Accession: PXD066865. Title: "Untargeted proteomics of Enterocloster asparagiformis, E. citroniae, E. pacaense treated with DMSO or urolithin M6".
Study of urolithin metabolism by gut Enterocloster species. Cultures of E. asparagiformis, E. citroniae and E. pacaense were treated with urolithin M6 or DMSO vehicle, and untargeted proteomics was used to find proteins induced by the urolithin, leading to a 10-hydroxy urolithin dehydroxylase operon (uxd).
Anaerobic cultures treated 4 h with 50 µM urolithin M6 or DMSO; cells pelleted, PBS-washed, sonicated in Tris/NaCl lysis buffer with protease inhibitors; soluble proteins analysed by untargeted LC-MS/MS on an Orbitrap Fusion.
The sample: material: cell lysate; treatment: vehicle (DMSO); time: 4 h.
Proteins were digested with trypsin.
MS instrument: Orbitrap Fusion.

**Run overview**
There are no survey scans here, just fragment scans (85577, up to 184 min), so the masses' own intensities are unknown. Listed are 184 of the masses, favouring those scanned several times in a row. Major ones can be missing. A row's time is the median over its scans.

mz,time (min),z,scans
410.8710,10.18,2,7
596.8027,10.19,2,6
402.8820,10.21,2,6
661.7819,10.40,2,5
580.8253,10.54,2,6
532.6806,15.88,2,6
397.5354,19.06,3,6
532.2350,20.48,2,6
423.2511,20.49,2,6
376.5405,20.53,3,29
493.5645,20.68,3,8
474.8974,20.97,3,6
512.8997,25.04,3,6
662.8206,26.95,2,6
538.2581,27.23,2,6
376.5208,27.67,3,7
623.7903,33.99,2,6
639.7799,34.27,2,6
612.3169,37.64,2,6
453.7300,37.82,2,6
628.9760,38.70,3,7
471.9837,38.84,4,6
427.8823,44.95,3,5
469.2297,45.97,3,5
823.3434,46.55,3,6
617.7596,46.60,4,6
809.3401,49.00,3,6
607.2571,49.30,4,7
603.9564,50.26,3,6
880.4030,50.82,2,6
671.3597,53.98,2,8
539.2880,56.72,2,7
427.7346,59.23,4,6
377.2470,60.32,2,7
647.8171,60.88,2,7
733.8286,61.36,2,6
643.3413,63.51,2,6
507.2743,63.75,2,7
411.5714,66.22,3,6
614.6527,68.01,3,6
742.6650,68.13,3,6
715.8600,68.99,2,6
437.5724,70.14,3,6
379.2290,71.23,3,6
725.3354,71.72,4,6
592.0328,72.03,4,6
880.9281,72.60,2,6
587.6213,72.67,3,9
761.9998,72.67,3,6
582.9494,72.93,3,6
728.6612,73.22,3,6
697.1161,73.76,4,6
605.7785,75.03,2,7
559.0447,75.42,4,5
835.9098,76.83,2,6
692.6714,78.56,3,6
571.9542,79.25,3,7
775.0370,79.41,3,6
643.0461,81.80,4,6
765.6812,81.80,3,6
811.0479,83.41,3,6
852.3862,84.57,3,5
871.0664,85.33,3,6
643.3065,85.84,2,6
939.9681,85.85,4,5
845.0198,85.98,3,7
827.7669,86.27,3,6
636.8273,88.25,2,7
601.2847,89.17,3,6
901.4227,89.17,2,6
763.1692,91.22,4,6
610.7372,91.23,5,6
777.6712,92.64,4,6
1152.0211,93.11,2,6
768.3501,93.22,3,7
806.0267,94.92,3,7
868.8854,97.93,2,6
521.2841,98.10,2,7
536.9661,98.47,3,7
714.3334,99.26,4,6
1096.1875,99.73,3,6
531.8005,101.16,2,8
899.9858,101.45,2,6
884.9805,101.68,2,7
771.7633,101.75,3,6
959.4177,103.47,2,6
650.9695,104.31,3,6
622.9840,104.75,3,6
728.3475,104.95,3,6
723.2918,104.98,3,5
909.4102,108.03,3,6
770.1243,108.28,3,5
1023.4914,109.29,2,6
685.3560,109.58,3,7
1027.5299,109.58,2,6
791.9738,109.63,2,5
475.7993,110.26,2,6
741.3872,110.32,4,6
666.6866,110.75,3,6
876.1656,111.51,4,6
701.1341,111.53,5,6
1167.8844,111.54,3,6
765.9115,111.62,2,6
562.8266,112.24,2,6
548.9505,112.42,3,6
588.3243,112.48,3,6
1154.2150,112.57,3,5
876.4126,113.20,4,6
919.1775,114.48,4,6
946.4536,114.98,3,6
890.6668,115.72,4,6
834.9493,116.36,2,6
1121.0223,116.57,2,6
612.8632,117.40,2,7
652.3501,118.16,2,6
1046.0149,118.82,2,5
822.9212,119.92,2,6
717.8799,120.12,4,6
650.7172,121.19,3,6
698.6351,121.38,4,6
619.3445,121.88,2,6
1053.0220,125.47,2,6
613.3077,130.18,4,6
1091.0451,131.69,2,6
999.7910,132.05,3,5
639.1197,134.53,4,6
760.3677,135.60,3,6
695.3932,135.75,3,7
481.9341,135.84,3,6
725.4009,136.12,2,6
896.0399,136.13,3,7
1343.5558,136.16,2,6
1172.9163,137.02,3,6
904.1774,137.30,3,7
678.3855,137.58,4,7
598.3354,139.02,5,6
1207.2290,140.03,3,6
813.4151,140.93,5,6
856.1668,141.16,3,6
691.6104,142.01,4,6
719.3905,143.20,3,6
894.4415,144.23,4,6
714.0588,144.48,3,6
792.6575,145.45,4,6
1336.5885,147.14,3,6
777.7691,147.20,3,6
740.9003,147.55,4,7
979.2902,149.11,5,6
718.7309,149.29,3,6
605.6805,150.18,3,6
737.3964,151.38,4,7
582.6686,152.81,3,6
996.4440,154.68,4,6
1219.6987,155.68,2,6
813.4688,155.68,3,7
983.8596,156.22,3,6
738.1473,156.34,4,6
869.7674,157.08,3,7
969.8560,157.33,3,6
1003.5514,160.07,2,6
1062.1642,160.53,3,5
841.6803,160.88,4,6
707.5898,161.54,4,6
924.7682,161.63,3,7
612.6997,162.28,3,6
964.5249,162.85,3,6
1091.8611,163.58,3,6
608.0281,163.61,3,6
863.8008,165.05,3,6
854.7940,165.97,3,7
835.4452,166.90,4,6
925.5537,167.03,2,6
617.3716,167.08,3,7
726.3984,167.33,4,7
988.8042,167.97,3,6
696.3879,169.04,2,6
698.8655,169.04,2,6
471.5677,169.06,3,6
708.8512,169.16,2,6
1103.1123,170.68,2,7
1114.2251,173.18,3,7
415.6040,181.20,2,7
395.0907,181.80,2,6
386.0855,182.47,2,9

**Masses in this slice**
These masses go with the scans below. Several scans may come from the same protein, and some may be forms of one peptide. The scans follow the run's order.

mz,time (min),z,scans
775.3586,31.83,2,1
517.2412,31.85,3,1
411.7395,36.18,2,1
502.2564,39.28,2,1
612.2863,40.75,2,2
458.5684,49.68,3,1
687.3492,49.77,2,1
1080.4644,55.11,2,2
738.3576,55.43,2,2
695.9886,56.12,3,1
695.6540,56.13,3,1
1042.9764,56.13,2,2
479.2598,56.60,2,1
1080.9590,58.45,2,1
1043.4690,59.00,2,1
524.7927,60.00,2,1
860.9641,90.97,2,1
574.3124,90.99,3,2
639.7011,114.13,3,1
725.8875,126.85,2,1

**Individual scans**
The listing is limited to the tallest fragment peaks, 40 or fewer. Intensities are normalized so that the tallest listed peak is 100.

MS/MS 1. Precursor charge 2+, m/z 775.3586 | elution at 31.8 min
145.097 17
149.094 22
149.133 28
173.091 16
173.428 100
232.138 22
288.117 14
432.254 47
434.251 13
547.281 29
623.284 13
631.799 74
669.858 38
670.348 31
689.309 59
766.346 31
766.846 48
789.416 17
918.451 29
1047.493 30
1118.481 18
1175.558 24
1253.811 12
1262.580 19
Call: TADSGAEENKDSLGR
Estimated confidence: firm, 99%
Marked peaks: 631.799 -> y12(2+) | 689.309 -> y13(2+) | 766.846 -> p-NH3(2+) | 432.254 -> y4 | 766.346 -> p-H2O(2+) | 1047.493 -> y9 | 547.281 -> y5 | 918.451 -> y8 | 1175.558 -> y11 | 232.138 -> y2 | 1262.580 -> y12 | 789.416 -> y7 | 145.097 -> a2 | 173.091 -> b2 | 288.117 -> b3 | 623.284 -> y12-NH3(2+)

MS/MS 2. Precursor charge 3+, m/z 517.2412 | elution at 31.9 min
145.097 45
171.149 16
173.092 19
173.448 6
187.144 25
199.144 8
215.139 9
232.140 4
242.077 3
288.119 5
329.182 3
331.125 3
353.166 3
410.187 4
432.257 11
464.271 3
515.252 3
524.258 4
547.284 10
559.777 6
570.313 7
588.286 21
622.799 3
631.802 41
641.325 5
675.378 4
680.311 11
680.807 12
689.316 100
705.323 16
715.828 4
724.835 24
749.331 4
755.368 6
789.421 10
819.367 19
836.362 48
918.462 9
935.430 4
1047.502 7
The same neutral mass as scan 1, at another charge and at about the same time. Recurring here: scan 1's y2, y4, y5, y7, y8, y9, y12(2+) and y13(2+).
Call: TADSGAEENKDSLGR
Estimated confidence: firm, 99%
Marked peaks: 689.316 -> y13(2+) | 145.097 -> a2 | 631.802 -> y12(2+) | 724.835 -> y14(2+) | 588.286 -> y11(2+) | 173.092 -> b2 | 680.807 -> y13-NH3(2+) | 432.257 -> y4 | 680.311 -> y13-H2O(2+) | 789.421 -> y7 | 547.284 -> y5 | 918.462 -> y8 | 1047.502 -> y9 | 559.777 -> y10(2+) | 288.119 -> b3 | 524.258 -> y9(2+) | 675.378 -> y6 | 715.828 -> y14-H2O(2+) | 232.140 -> y2 | 622.799 -> y12-H2O(2+) | 515.252 -> y9-H2O(2+) | 331.125 -> ADSG internal

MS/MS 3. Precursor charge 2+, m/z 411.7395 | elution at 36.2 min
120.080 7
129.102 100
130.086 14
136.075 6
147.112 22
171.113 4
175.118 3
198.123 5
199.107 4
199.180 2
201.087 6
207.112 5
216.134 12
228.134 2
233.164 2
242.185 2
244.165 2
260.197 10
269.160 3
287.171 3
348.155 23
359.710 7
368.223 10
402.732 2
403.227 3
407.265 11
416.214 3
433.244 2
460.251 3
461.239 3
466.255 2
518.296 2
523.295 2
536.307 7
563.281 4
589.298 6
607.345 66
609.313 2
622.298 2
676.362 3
Call: SKAEFLK
Estimated confidence: firm, 99%
Marked peaks: 129.102 -> y1-H2O | 607.345 -> y5 | 348.155 -> AEF internal | 147.112 -> y1 | 130.086 -> y1-NH3 | 216.134 -> b2 | 407.265 -> y3 | 260.197 -> y2 | 368.223 -> y6(2+) | 359.710 -> y6-NH3(2+) | 536.307 -> y4 | 120.080 -> Imm-F | 201.087 -> AE internal | 198.123 -> b2-H2O | 563.281 -> b5 | 199.107 -> b2-NH3 | 403.227 -> p-NH3(2+) | 461.239 -> AEFL internal | 287.171 -> b3 | 676.362 -> b6 | 416.214 -> b4 | 269.160 -> b3-H2O | 242.185 -> y2-H2O | 518.296 -> y4-H2O | 402.732 -> p-H2O(2+)

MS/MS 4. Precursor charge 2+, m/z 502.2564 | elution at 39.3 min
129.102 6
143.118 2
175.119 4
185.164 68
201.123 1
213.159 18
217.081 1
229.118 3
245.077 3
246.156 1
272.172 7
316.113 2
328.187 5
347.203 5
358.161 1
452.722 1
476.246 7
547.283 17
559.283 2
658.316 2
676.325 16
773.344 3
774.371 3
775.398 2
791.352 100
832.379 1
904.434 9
Call: VIDEAETAR
Estimated confidence: firm, 99%
Marked peaks: 791.352 -> y7 | 185.164 -> a2 | 213.159 -> b2 | 547.283 -> y5 | 676.325 -> y6 | 904.434 -> y8 | 476.246 -> y4 | 328.187 -> b3 | 347.203 -> y3 | 175.119 -> y1 | 773.344 -> y7-H2O | 245.077 -> DE internal | 229.118 -> ID internal | 658.316 -> y6-H2O | 316.113 -> DEA internal | 246.156 -> y2 | 452.722 -> y8(2+) | 201.123 -> ID-CO internal | 217.081 -> DE-CO internal | 358.161 -> IDE internal

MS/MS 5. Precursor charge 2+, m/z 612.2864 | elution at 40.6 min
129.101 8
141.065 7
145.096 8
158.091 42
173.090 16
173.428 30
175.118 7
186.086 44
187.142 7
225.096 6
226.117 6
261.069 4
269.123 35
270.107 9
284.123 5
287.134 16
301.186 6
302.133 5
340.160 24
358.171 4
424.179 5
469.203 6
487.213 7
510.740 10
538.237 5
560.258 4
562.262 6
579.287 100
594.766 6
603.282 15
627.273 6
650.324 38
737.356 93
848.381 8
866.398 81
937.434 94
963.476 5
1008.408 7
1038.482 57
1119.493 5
Call: NATAESAPSGYR
Estimated confidence: firm, 99%
Marked peaks: 579.287 -> y5 | 937.434 -> y9 | 737.356 -> y7 | 866.398 -> y8 | 1038.482 -> y10 | 186.086 -> b2 | 158.091 -> a2 | 650.324 -> y6 | 269.123 -> b3-H2O | 340.160 -> b4-H2O | 287.134 -> b3 | 173.090 -> AT internal | 603.282 -> p-H2O(2+) | 510.740 -> y10-H2O(2+) | 270.107 -> b3-NH3 | 145.096 -> AT-CO internal | 848.381 -> y8-H2O | 487.213 -> b5 | 175.118 -> y1 | 627.273 -> b7-H2O | 562.262 -> y5-NH3 | 469.203 -> b5-H2O | 284.123 -> TAE-H2O internal | 302.133 -> TAE internal | 358.171 -> b4

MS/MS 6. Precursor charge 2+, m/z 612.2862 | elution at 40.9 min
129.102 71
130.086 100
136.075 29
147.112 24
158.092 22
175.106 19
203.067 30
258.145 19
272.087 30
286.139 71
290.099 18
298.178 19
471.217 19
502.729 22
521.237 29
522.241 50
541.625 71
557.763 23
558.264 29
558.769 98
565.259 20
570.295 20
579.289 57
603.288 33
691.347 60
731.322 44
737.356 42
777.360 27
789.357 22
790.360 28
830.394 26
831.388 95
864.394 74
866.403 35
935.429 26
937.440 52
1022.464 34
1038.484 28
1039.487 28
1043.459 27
Same precursor as scan 5 and at about the same time. Recurring here: scan 5's y5, y7, y8, y9 and y10.
Call: NATAESAPSGYR
Estimated confidence: good, 90%
Marked peaks: 579.289 -> y5 | 937.440 -> y9 | 737.356 -> y7 | 866.403 -> y8 | 603.288 -> p-H2O(2+) | 136.075 -> Imm-Y | 1039.487 -> y10 isotope | 1038.484 -> y10 | 158.092 -> a2

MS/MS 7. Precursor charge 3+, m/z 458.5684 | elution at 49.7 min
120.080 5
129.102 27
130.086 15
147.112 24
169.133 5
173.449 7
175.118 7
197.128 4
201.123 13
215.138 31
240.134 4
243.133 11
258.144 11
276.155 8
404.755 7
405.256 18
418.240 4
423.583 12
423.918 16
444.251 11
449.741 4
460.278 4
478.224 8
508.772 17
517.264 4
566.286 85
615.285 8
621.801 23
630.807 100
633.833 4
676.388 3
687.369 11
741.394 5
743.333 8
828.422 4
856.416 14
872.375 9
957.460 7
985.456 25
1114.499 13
Call: LEDEERAAALEK
Estimated confidence: firm, 99%
Marked peaks: 630.807 -> y11(2+) | 566.286 -> y10(2+) | 215.138 -> a2 | 129.102 -> y1-H2O | 985.456 -> b9 | 147.112 -> y1 | 621.801 -> y11-H2O(2+) | 508.772 -> y9(2+) | 130.086 -> y1-NH3 | 258.144 -> y2-H2O | 444.251 -> y8(2+) | 243.133 -> b2 | 276.155 -> y2 | 957.460 -> a9 | 460.278 -> y4

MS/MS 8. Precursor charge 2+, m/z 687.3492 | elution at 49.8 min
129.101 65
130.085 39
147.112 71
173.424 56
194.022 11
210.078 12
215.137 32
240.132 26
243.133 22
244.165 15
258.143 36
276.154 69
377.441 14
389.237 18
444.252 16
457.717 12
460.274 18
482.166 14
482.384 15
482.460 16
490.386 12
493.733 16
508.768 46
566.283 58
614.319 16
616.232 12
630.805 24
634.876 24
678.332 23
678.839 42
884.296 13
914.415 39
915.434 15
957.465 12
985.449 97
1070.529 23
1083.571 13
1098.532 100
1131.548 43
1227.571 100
The same neutral mass as scan 7, at another charge and at about the same time. Shared peaks include that scan's b9, y1, y2, y4, y8(2+), y9(2+), y10(2+) and y11(2+).
Call: LEDEERAAALEK
Estimated confidence: firm, 99%
Marked peaks: 1227.571 -> b11 | 1098.532 -> b10 | 985.449 -> b9 | 147.112 -> y1 | 276.154 -> y2 | 129.101 -> y1-H2O | 566.283 -> y10(2+) | 508.768 -> y9(2+) | 1131.548 -> y10 | 678.839 -> p-NH3(2+) | 914.415 -> b8 | 130.085 -> y1-NH3 | 258.143 -> y2-H2O | 215.137 -> a2 | 630.805 -> y11(2+) | 678.332 -> p-H2O(2+) | 243.133 -> b2 | 389.237 -> y3 | 460.274 -> y4 | 444.252 -> y8(2+) | 457.717 -> b8(2+) | 616.232 -> b5

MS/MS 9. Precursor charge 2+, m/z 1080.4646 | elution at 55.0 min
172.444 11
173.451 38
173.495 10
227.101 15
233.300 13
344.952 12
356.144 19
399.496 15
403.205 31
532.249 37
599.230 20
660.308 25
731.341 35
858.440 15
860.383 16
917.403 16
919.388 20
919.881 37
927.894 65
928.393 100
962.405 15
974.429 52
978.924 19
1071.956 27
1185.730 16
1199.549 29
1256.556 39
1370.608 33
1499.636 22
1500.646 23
Call: FGTPEEENGPQGGEAQEGNGR
Estimated confidence: firm, 99%
Marked peaks: 928.393 -> y18(2+) isotope | 927.894 -> y18(2+) | 974.429 -> y10 | 1256.556 -> y13 | 532.249 -> b5 | 731.341 -> y7 | 1370.608 -> y14 | 403.205 -> b4 | 1199.549 -> y12 | 1071.956 -> p-NH3(2+) | 660.308 -> y6 | 1500.646 -> b15 | 1499.636 -> y15 | 599.230 -> PEEEN internal | 919.388 -> y18-NH3(2+) | 356.144 -> PEE internal | 860.383 -> y8 | 917.403 -> y9 | 227.101 -> PE internal

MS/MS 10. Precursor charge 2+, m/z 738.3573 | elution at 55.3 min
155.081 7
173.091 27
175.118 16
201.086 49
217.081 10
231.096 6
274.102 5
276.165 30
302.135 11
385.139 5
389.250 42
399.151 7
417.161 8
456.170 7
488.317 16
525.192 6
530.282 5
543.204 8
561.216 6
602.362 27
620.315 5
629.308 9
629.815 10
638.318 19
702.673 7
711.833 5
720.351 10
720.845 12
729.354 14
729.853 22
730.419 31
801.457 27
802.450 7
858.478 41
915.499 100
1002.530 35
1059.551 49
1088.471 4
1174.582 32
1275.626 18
Call: AETDGSGGAQNVLTR
Estimated confidence: firm, 99%
Marked peaks: 915.499 -> y9 | 1059.551 -> y11 | 201.086 -> b2 | 389.250 -> y3 | 858.478 -> y8 | 1002.530 -> y10 | 1174.582 -> y12 | 730.419 -> y6 | 276.165 -> y2 | 173.091 -> a2 | 602.362 -> y5 | 801.457 -> y7 | 729.853 -> p-H2O(2+) isotope | 638.318 -> y13(2+) | 1275.626 -> y13 | 488.317 -> y4 | 175.118 -> y1 | 729.354 -> p-H2O(2+) | 302.135 -> b3 | 217.081 -> TD internal | 629.815 -> y13-H2O(2+) isotope | 629.308 -> y13-H2O(2+) | 543.204 -> b6-H2O | 417.161 -> b4 | 456.170 -> b5-H2O | 399.151 -> b4-H2O | 231.096 -> ET internal | 561.216 -> b6 | 530.282 -> y11(2+) | 274.102 -> TDG internal

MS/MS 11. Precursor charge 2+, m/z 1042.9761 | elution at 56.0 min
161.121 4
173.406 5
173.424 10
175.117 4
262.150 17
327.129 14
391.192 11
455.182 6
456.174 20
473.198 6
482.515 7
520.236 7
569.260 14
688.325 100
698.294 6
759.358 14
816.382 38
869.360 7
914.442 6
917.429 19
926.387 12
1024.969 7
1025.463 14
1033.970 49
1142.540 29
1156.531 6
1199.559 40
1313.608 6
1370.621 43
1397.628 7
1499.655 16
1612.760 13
Call: QSGAELEGNGPQTGAPAEESR
Estimated confidence: firm, 99%
Marked peaks: 688.325 -> y6 | 1033.970 -> p-H2O(2+) | 1370.621 -> y14 | 1199.559 -> y12 | 816.382 -> y8 | 1142.540 -> y11 | 456.174 -> b5-NH3 | 917.429 -> y9 | 262.150 -> y2 | 1499.655 -> y15 | 759.358 -> y7 | 569.260 -> b6-NH3 | 327.129 -> b4-NH3 | 1612.760 -> y16 | 926.387 -> b10-NH3 | 391.192 -> y3 | 869.360 -> b9-NH3 | 1397.628 -> b15 | 520.236 -> y4 | 473.198 -> b5 | 1313.608 -> y13 | 455.182 -> b5-H2O | 698.294 -> b7-NH3 | 175.117 -> y1

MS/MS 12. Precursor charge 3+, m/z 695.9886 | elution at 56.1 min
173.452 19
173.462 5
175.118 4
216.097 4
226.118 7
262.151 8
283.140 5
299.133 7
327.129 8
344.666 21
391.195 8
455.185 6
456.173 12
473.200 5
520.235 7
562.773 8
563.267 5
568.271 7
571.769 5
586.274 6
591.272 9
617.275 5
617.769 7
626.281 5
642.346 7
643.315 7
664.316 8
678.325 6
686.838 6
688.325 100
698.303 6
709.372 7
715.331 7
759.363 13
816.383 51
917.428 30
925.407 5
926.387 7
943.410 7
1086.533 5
Call: QSGAELEGNGPQTGAPAEESR picked at isotope +1
Estimated confidence: firm, 99%
Marked peaks: 688.325 -> y6 | 816.383 -> y8 | 917.428 -> y9 | 344.666 -> y6(2+) | 759.363 -> y7 | 456.173 -> b5-NH3 | 591.272 -> y5 | 327.129 -> b4-NH3 | 562.773 -> y11-H2O(2+) | 391.195 -> y3 | 262.151 -> y2 | 926.387 -> b10-NH3 | 226.118 -> PQ internal | 520.235 -> y4 | 715.331 -> b7 | 568.271 -> b6-H2O | 943.410 -> b10 | 455.185 -> b5-H2O | 698.303 -> b7-NH3 | 925.407 -> b10-H2O | 563.267 -> y11-NH3(2+) | 473.200 -> b5 | 571.769 -> y11(2+) | 283.140 -> GPQ internal | 175.118 -> y1 | 216.097 -> b2

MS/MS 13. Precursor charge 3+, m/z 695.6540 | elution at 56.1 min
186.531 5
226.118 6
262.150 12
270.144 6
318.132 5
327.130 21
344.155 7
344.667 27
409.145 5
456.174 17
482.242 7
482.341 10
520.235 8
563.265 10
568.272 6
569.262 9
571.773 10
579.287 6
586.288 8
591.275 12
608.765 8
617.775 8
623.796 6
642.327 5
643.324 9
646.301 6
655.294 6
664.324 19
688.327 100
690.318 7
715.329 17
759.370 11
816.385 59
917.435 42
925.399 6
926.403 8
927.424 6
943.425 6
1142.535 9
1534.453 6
The same neutral mass as scan 11, in a different charge state and at about the same time. The peaks in common include that scan's y2, y4, y6, y7, y8, y9 and y11.
Call: QSGAELEGNGPQTGAPAEESR
Estimated confidence: firm, 99%
Marked peaks: 688.327 -> y6 | 816.385 -> y8 | 917.435 -> y9 | 344.667 -> y6(2+) | 327.130 -> b4-NH3 | 456.174 -> b5-NH3 | 715.329 -> b7 | 591.275 -> y5 | 262.150 -> y2 | 759.370 -> y7 | 571.773 -> y11(2+) | 563.265 -> y11-NH3(2+) | 1142.535 -> y11 | 569.262 -> b6-NH3 | 520.235 -> y4 | 926.403 -> b10-NH3 | 586.288 -> b6 | 344.155 -> b4 | 925.399 -> b10-H2O | 943.425 -> b10 | 226.118 -> PQ internal | 568.272 -> b6-H2O

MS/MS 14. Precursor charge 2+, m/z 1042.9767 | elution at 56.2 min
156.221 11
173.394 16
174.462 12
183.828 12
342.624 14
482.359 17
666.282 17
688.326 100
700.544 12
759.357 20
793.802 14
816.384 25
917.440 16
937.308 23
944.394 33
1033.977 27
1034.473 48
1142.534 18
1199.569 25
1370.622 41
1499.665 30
The same precursor as scan 11 and at about the same time. The peaks in common include that scan's y6, y7, y8, y9, y11, y12, y14 and y15.
Call: QSGAELEGNGPQTGAPAEESR
Estimated confidence: good, 90%
Marked peaks: 688.326 -> y6 | 1034.473 -> p-NH3(2+) | 1370.622 -> y14 | 1499.665 -> y15 | 1033.977 -> p-H2O(2+) | 816.384 -> y8 | 1199.569 -> y12 | 759.357 -> y7 | 1142.534 -> y11 | 917.440 -> y9

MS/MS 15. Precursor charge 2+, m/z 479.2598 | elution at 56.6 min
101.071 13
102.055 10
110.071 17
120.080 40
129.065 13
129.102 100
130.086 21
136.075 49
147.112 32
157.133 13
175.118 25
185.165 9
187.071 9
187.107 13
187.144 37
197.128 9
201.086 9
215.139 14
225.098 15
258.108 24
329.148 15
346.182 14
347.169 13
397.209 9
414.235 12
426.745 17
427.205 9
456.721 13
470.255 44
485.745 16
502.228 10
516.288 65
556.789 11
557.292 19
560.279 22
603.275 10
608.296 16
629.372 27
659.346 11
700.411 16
Call: AGEALGLGNR
Estimated confidence: firm, 99%
Marked peaks: 516.288 -> y5 | 470.255 -> p-H2O(2+) | 629.372 -> y6 | 175.118 -> y1 | 258.108 -> b3 | 700.411 -> y7 | 329.148 -> b4 | 346.182 -> y3 | 129.065 -> b2 | 101.071 -> a2 | 102.055 -> Imm-E

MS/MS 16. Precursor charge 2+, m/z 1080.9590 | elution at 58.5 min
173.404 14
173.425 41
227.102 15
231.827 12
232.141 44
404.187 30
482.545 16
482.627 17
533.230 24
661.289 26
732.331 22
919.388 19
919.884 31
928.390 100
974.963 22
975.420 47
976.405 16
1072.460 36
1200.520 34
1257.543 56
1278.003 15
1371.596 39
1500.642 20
Compared with scan 9, the neutral mass is about 0.99 Da heavier. The peaks in common include scan 9's b15. Moved by the same mass: that scan's y7 to 732.331, y10 to 975.420, y12 to 1200.520, y13 to 1257.543, y14 to 1371.596.
Call: FGTPEEENGPQGGEAQEGN(deam)GR
Estimated confidence: firm, 99%
Marked peaks: 928.390 -> y18(2+) | 1257.543 -> y13 | 975.420 -> y10 | 232.141 -> y2 | 1371.596 -> y14 | 1072.460 -> p-NH3(2+) | 1200.520 -> y12 | 919.884 -> y18-NH3(2+) | 404.187 -> y4 | 661.289 -> b6 | 533.230 -> y5 | 732.331 -> y7 | 1500.642 -> b15 | 919.388 -> y18-H2O(2+) | 227.102 -> PE internal

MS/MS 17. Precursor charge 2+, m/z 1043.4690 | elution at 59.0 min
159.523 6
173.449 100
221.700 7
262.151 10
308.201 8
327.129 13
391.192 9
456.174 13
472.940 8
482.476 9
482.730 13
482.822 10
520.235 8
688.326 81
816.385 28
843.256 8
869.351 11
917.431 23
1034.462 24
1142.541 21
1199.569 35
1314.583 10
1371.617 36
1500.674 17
Relative to scan 13, this peptide measures about 0.98 Da heavier. Shared peaks include that scan's y2, y4, y6, y8, y9 and y11.
Call: QSGAELEGN(deam)GPQTGAPAEESR
Estimated confidence: firm, 99%
Marked peaks: 688.326 -> y6 | 1371.617 -> y14 | 1199.569 -> y12 | 816.385 -> y8 | 1034.462 -> p-H2O(2+) | 917.431 -> y9 | 1142.541 -> y11 | 456.174 -> b5-NH3 | 327.129 -> b4-NH3 | 1314.583 -> y13 | 262.151 -> y2 | 391.192 -> y3 | 520.235 -> y4

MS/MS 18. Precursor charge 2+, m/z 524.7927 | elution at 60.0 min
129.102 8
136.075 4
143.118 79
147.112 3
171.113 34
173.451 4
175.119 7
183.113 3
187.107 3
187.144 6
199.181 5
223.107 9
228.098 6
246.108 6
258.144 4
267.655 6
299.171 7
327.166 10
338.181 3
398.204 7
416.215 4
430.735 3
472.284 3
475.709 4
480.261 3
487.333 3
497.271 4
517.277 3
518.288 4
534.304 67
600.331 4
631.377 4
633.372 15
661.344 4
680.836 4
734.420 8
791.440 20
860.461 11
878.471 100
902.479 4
Call: AVSGTVPVYR
Estimated confidence: firm, 99%
Marked peaks: 878.471 -> y8 | 143.118 -> a2 | 534.304 -> y4 | 171.113 -> b2 | 791.440 -> y7 | 633.372 -> y5 | 860.461 -> y8-H2O | 734.420 -> y6 | 398.204 -> b5-H2O | 175.119 -> y1 | 246.108 -> SGT internal | 228.098 -> SGT-H2O internal | 416.215 -> b5 | 258.144 -> b3 | 136.075 -> Imm-Y | 497.271 -> b6-H2O | 517.277 -> y4-NH3 | 430.735 -> y8-H2O(2+) | 187.107 -> VS internal | 338.181 -> y2

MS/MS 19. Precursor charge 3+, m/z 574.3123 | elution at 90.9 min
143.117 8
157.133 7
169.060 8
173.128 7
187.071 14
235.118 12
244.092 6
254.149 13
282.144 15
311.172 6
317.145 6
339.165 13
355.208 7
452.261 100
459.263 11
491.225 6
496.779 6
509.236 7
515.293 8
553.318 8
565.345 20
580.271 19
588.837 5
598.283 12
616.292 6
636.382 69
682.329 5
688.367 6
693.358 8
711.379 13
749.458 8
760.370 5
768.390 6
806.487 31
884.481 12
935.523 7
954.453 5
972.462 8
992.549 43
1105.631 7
Call: EGLGSTAIGEGIAIPHAK
Estimated confidence: firm, 99%
Marked peaks: 452.261 -> y4 | 636.382 -> y6 | 992.549 -> y10 | 806.487 -> y8 | 565.345 -> y5 | 282.144 -> b3-H2O | 187.071 -> b2 | 339.165 -> b4-H2O | 598.283 -> b7-H2O | 235.118 -> PH internal | 459.263 -> y9-H2O(2+) | 749.458 -> y7 | 553.318 -> y11(2+) | 169.060 -> b2-H2O | 972.462 -> b11 | 935.523 -> y9 | 355.208 -> y3 | 1105.631 -> y11 | 616.292 -> b7 | 317.145 -> GSTA internal | 768.390 -> b9-H2O | 244.092 -> GEG internal | 496.779 -> y10(2+) | 588.837 -> y12(2+) | 954.453 -> b11-H2O

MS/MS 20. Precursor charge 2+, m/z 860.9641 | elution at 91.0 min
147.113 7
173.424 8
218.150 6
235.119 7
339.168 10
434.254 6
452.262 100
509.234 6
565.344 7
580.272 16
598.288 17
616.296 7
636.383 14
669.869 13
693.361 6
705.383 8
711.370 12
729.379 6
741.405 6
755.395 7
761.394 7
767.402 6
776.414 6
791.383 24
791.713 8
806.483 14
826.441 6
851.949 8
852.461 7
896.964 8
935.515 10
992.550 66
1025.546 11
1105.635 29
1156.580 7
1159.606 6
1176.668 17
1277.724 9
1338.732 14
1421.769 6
Same neutral mass as scan 19, at another charge and at about the same time. The peaks in common include that scan's b7, y4, y5, y6, y8, y9, y10 and y11.
Call: EGLGSTAIGEGIAIPHAK
Estimated confidence: firm, 99%
Marked peaks: 452.262 -> y4 | 992.550 -> y10 | 1105.635 -> y11 | 598.288 -> b7-H2O | 1176.668 -> y12 | 636.383 -> y6 | 806.483 -> y8 | 711.370 -> b8-H2O | 935.515 -> y9 | 339.168 -> b4-H2O | 1277.724 -> y13 | 851.949 -> p-H2O(2+) | 147.113 -> y1 | 616.296 -> b7 | 852.461 -> p-NH3(2+) | 1156.580 -> b13 | 565.344 -> y5 | 235.119 -> PH internal | 218.150 -> y2 | 729.379 -> b8 | 1421.769 -> y15

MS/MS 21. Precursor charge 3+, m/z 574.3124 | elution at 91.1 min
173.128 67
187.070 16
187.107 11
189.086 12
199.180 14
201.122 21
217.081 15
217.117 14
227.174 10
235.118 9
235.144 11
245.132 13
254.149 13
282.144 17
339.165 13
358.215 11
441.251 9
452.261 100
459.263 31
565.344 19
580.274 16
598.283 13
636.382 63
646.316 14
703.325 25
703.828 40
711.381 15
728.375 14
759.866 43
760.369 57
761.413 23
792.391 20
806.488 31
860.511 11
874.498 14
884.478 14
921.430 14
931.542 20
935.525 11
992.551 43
The same precursor as scan 19 and at about the same time. Shared peaks include scan 19's b2, y4, y5, y6, y8, y9 and y10.
Call: EGLGSTAIGEGIAIPHAK
Estimated confidence: good, 90%
Marked peaks: 452.261 -> y4 | 636.382 -> y6 | 992.551 -> y10 | 459.263 -> y9-H2O(2+) | 806.488 -> y8 | 201.122 -> y2-NH3 | 565.344 -> y5 | 282.144 -> b3-H2O | 187.070 -> b2 | 711.381 -> y15(2+) | 339.165 -> b4-H2O | 598.283 -> b7-H2O | 189.086 -> ST internal | 935.525 -> y9 | 235.118 -> PH internal

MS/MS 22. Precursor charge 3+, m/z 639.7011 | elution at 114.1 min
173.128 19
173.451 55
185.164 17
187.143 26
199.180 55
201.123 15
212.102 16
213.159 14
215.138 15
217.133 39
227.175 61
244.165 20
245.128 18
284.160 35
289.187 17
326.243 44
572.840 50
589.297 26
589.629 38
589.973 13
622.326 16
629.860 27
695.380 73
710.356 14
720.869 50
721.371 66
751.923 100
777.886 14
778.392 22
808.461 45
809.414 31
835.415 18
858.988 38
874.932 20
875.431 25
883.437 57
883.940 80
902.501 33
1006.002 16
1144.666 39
Call: LSTLLMNPGFKEALIAAK
Estimated confidence: good, 90%
Marked peaks: 751.923 -> y14(2+) | 695.380 -> y13(2+) | 572.840 -> y11(2+) | 808.461 -> y15(2+) | 1144.666 -> y11 | 858.988 -> y16(2+) | 284.160 -> b3-H2O | 902.501 -> y17(2+) | 629.860 -> y12(2+) | 173.128 -> a2 | 289.187 -> y3 | 201.123 -> b2

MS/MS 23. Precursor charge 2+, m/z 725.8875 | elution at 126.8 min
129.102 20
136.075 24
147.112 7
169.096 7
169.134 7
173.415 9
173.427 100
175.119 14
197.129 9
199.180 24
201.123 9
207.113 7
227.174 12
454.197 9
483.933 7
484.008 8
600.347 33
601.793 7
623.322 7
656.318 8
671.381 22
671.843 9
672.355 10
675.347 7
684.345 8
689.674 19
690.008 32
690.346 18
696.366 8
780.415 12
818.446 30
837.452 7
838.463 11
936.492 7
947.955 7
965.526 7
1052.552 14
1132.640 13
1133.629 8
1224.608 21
Call: LLGDSFFAPALSGR
Estimated confidence: firm, 99%
Marked peaks: 600.347 -> y6 | 818.446 -> y8 | 199.180 -> a2 | 671.381 -> y7 | 1224.608 -> y12 | 1052.552 -> y10 | 175.119 -> y1 | 227.174 -> b2 | 965.526 -> y9

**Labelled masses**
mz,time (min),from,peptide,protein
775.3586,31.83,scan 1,TADSGAEENKDSLGR,"Phosphoenolpyruvate-dependent sugar phosphotransferase system, EIIA 2 (C0CXG6)"
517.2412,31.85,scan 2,TADSGAEENKDSLGR,"Phosphoenolpyruvate-dependent sugar phosphotransferase system, EIIA 2 (C0CXG6)"
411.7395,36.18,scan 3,SKAEFLK,"Phosphoenolpyruvate-dependent sugar phosphotransferase system, EIIA 2 (C0CXG6)"
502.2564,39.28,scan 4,VIDEAETAR,"Phosphoenolpyruvate-dependent sugar phosphotransferase system, EIIA 2 (C0CXG6)"
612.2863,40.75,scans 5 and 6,NATAESAPSGYR,"Phosphoenolpyruvate-dependent sugar phosphotransferase system, EIIA 2 (C0CXG6)"
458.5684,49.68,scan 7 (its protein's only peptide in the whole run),LEDEERAAALEK,rpsF (rests on one peptide)
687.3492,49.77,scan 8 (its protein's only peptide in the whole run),LEDEERAAALEK,rpsF (rests on one peptide)
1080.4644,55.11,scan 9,FGTPEEENGPQGGEAQEGNGR,"Phosphoenolpyruvate-dependent sugar phosphotransferase system, EIIA 2 (C0CXG6)"
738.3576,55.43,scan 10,AETDGSGGAQNVLTR,"Phosphoenolpyruvate-dependent sugar phosphotransferase system, EIIA 2 (C0CXG6)"
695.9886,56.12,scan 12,QSGAELEGNGPQTGAPAEESR picked at isotope +1,"Phosphoenolpyruvate-dependent sugar phosphotransferase system, EIIA 2 (C0CXG6)"
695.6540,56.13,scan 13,QSGAELEGNGPQTGAPAEESR,"Phosphoenolpyruvate-dependent sugar phosphotransferase system, EIIA 2 (C0CXG6)"
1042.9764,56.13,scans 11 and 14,QSGAELEGNGPQTGAPAEESR,"Phosphoenolpyruvate-dependent sugar phosphotransferase system, EIIA 2 (C0CXG6)"
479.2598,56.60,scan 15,AGEALGLGNR,Diguanylate cyclase (GGDEF) domain protein (C0CYF3)
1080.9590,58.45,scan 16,FGTPEEENGPQGGEAQEGN(deam)GR,"Phosphoenolpyruvate-dependent sugar phosphotransferase system, EIIA 2 (C0CXG6)"
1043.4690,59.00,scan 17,QSGAELEGN(deam)GPQTGAPAEESR,"Phosphoenolpyruvate-dependent sugar phosphotransferase system, EIIA 2 (C0CXG6)"
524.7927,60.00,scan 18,AVSGTVPVYR,"Phosphoenolpyruvate-dependent sugar phosphotransferase system, EIIA 2 (C0CXG6)"
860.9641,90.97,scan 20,EGLGSTAIGEGIAIPHAK,"Phosphoenolpyruvate-dependent sugar phosphotransferase system, EIIA 2 (C0CXG6)"
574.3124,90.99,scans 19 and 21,EGLGSTAIGEGIAIPHAK,"Phosphoenolpyruvate-dependent sugar phosphotransferase system, EIIA 2 (C0CXG6)"
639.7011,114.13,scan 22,LSTLLMNPGFKEALIAAK,"Phosphoenolpyruvate-dependent sugar phosphotransferase system, EIIA 2 (C0CXG6)"
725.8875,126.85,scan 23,LLGDSFFAPALSGR,Diguanylate cyclase (GGDEF) domain protein (C0CYF3)

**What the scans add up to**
- Scans 1, 2, 3, 4, 5, 6, 9, 10, 11, 12, 13, 14, 16, 17, 18, 19, 20, 21 and 22: 10 peptides of Phosphoenolpyruvate-dependent sugar phosphotransferase system, EIIA 2 (CLOSTASPAR_01687, C0CXG6, [Clostridium] asparagiforme). These scans cover residues 52-69, 120-195, 199-210, 244-258, 304-313 and 319-333 of its 677 residues.
- Scans 15 and 23: 2 peptides of Diguanylate cyclase (GGDEF) domain protein (CLOSTASPAR_02029, C0CYF3, [Clostridium] asparagiforme). These scans cover residues 78-91 and 124-133 of its 362 residues.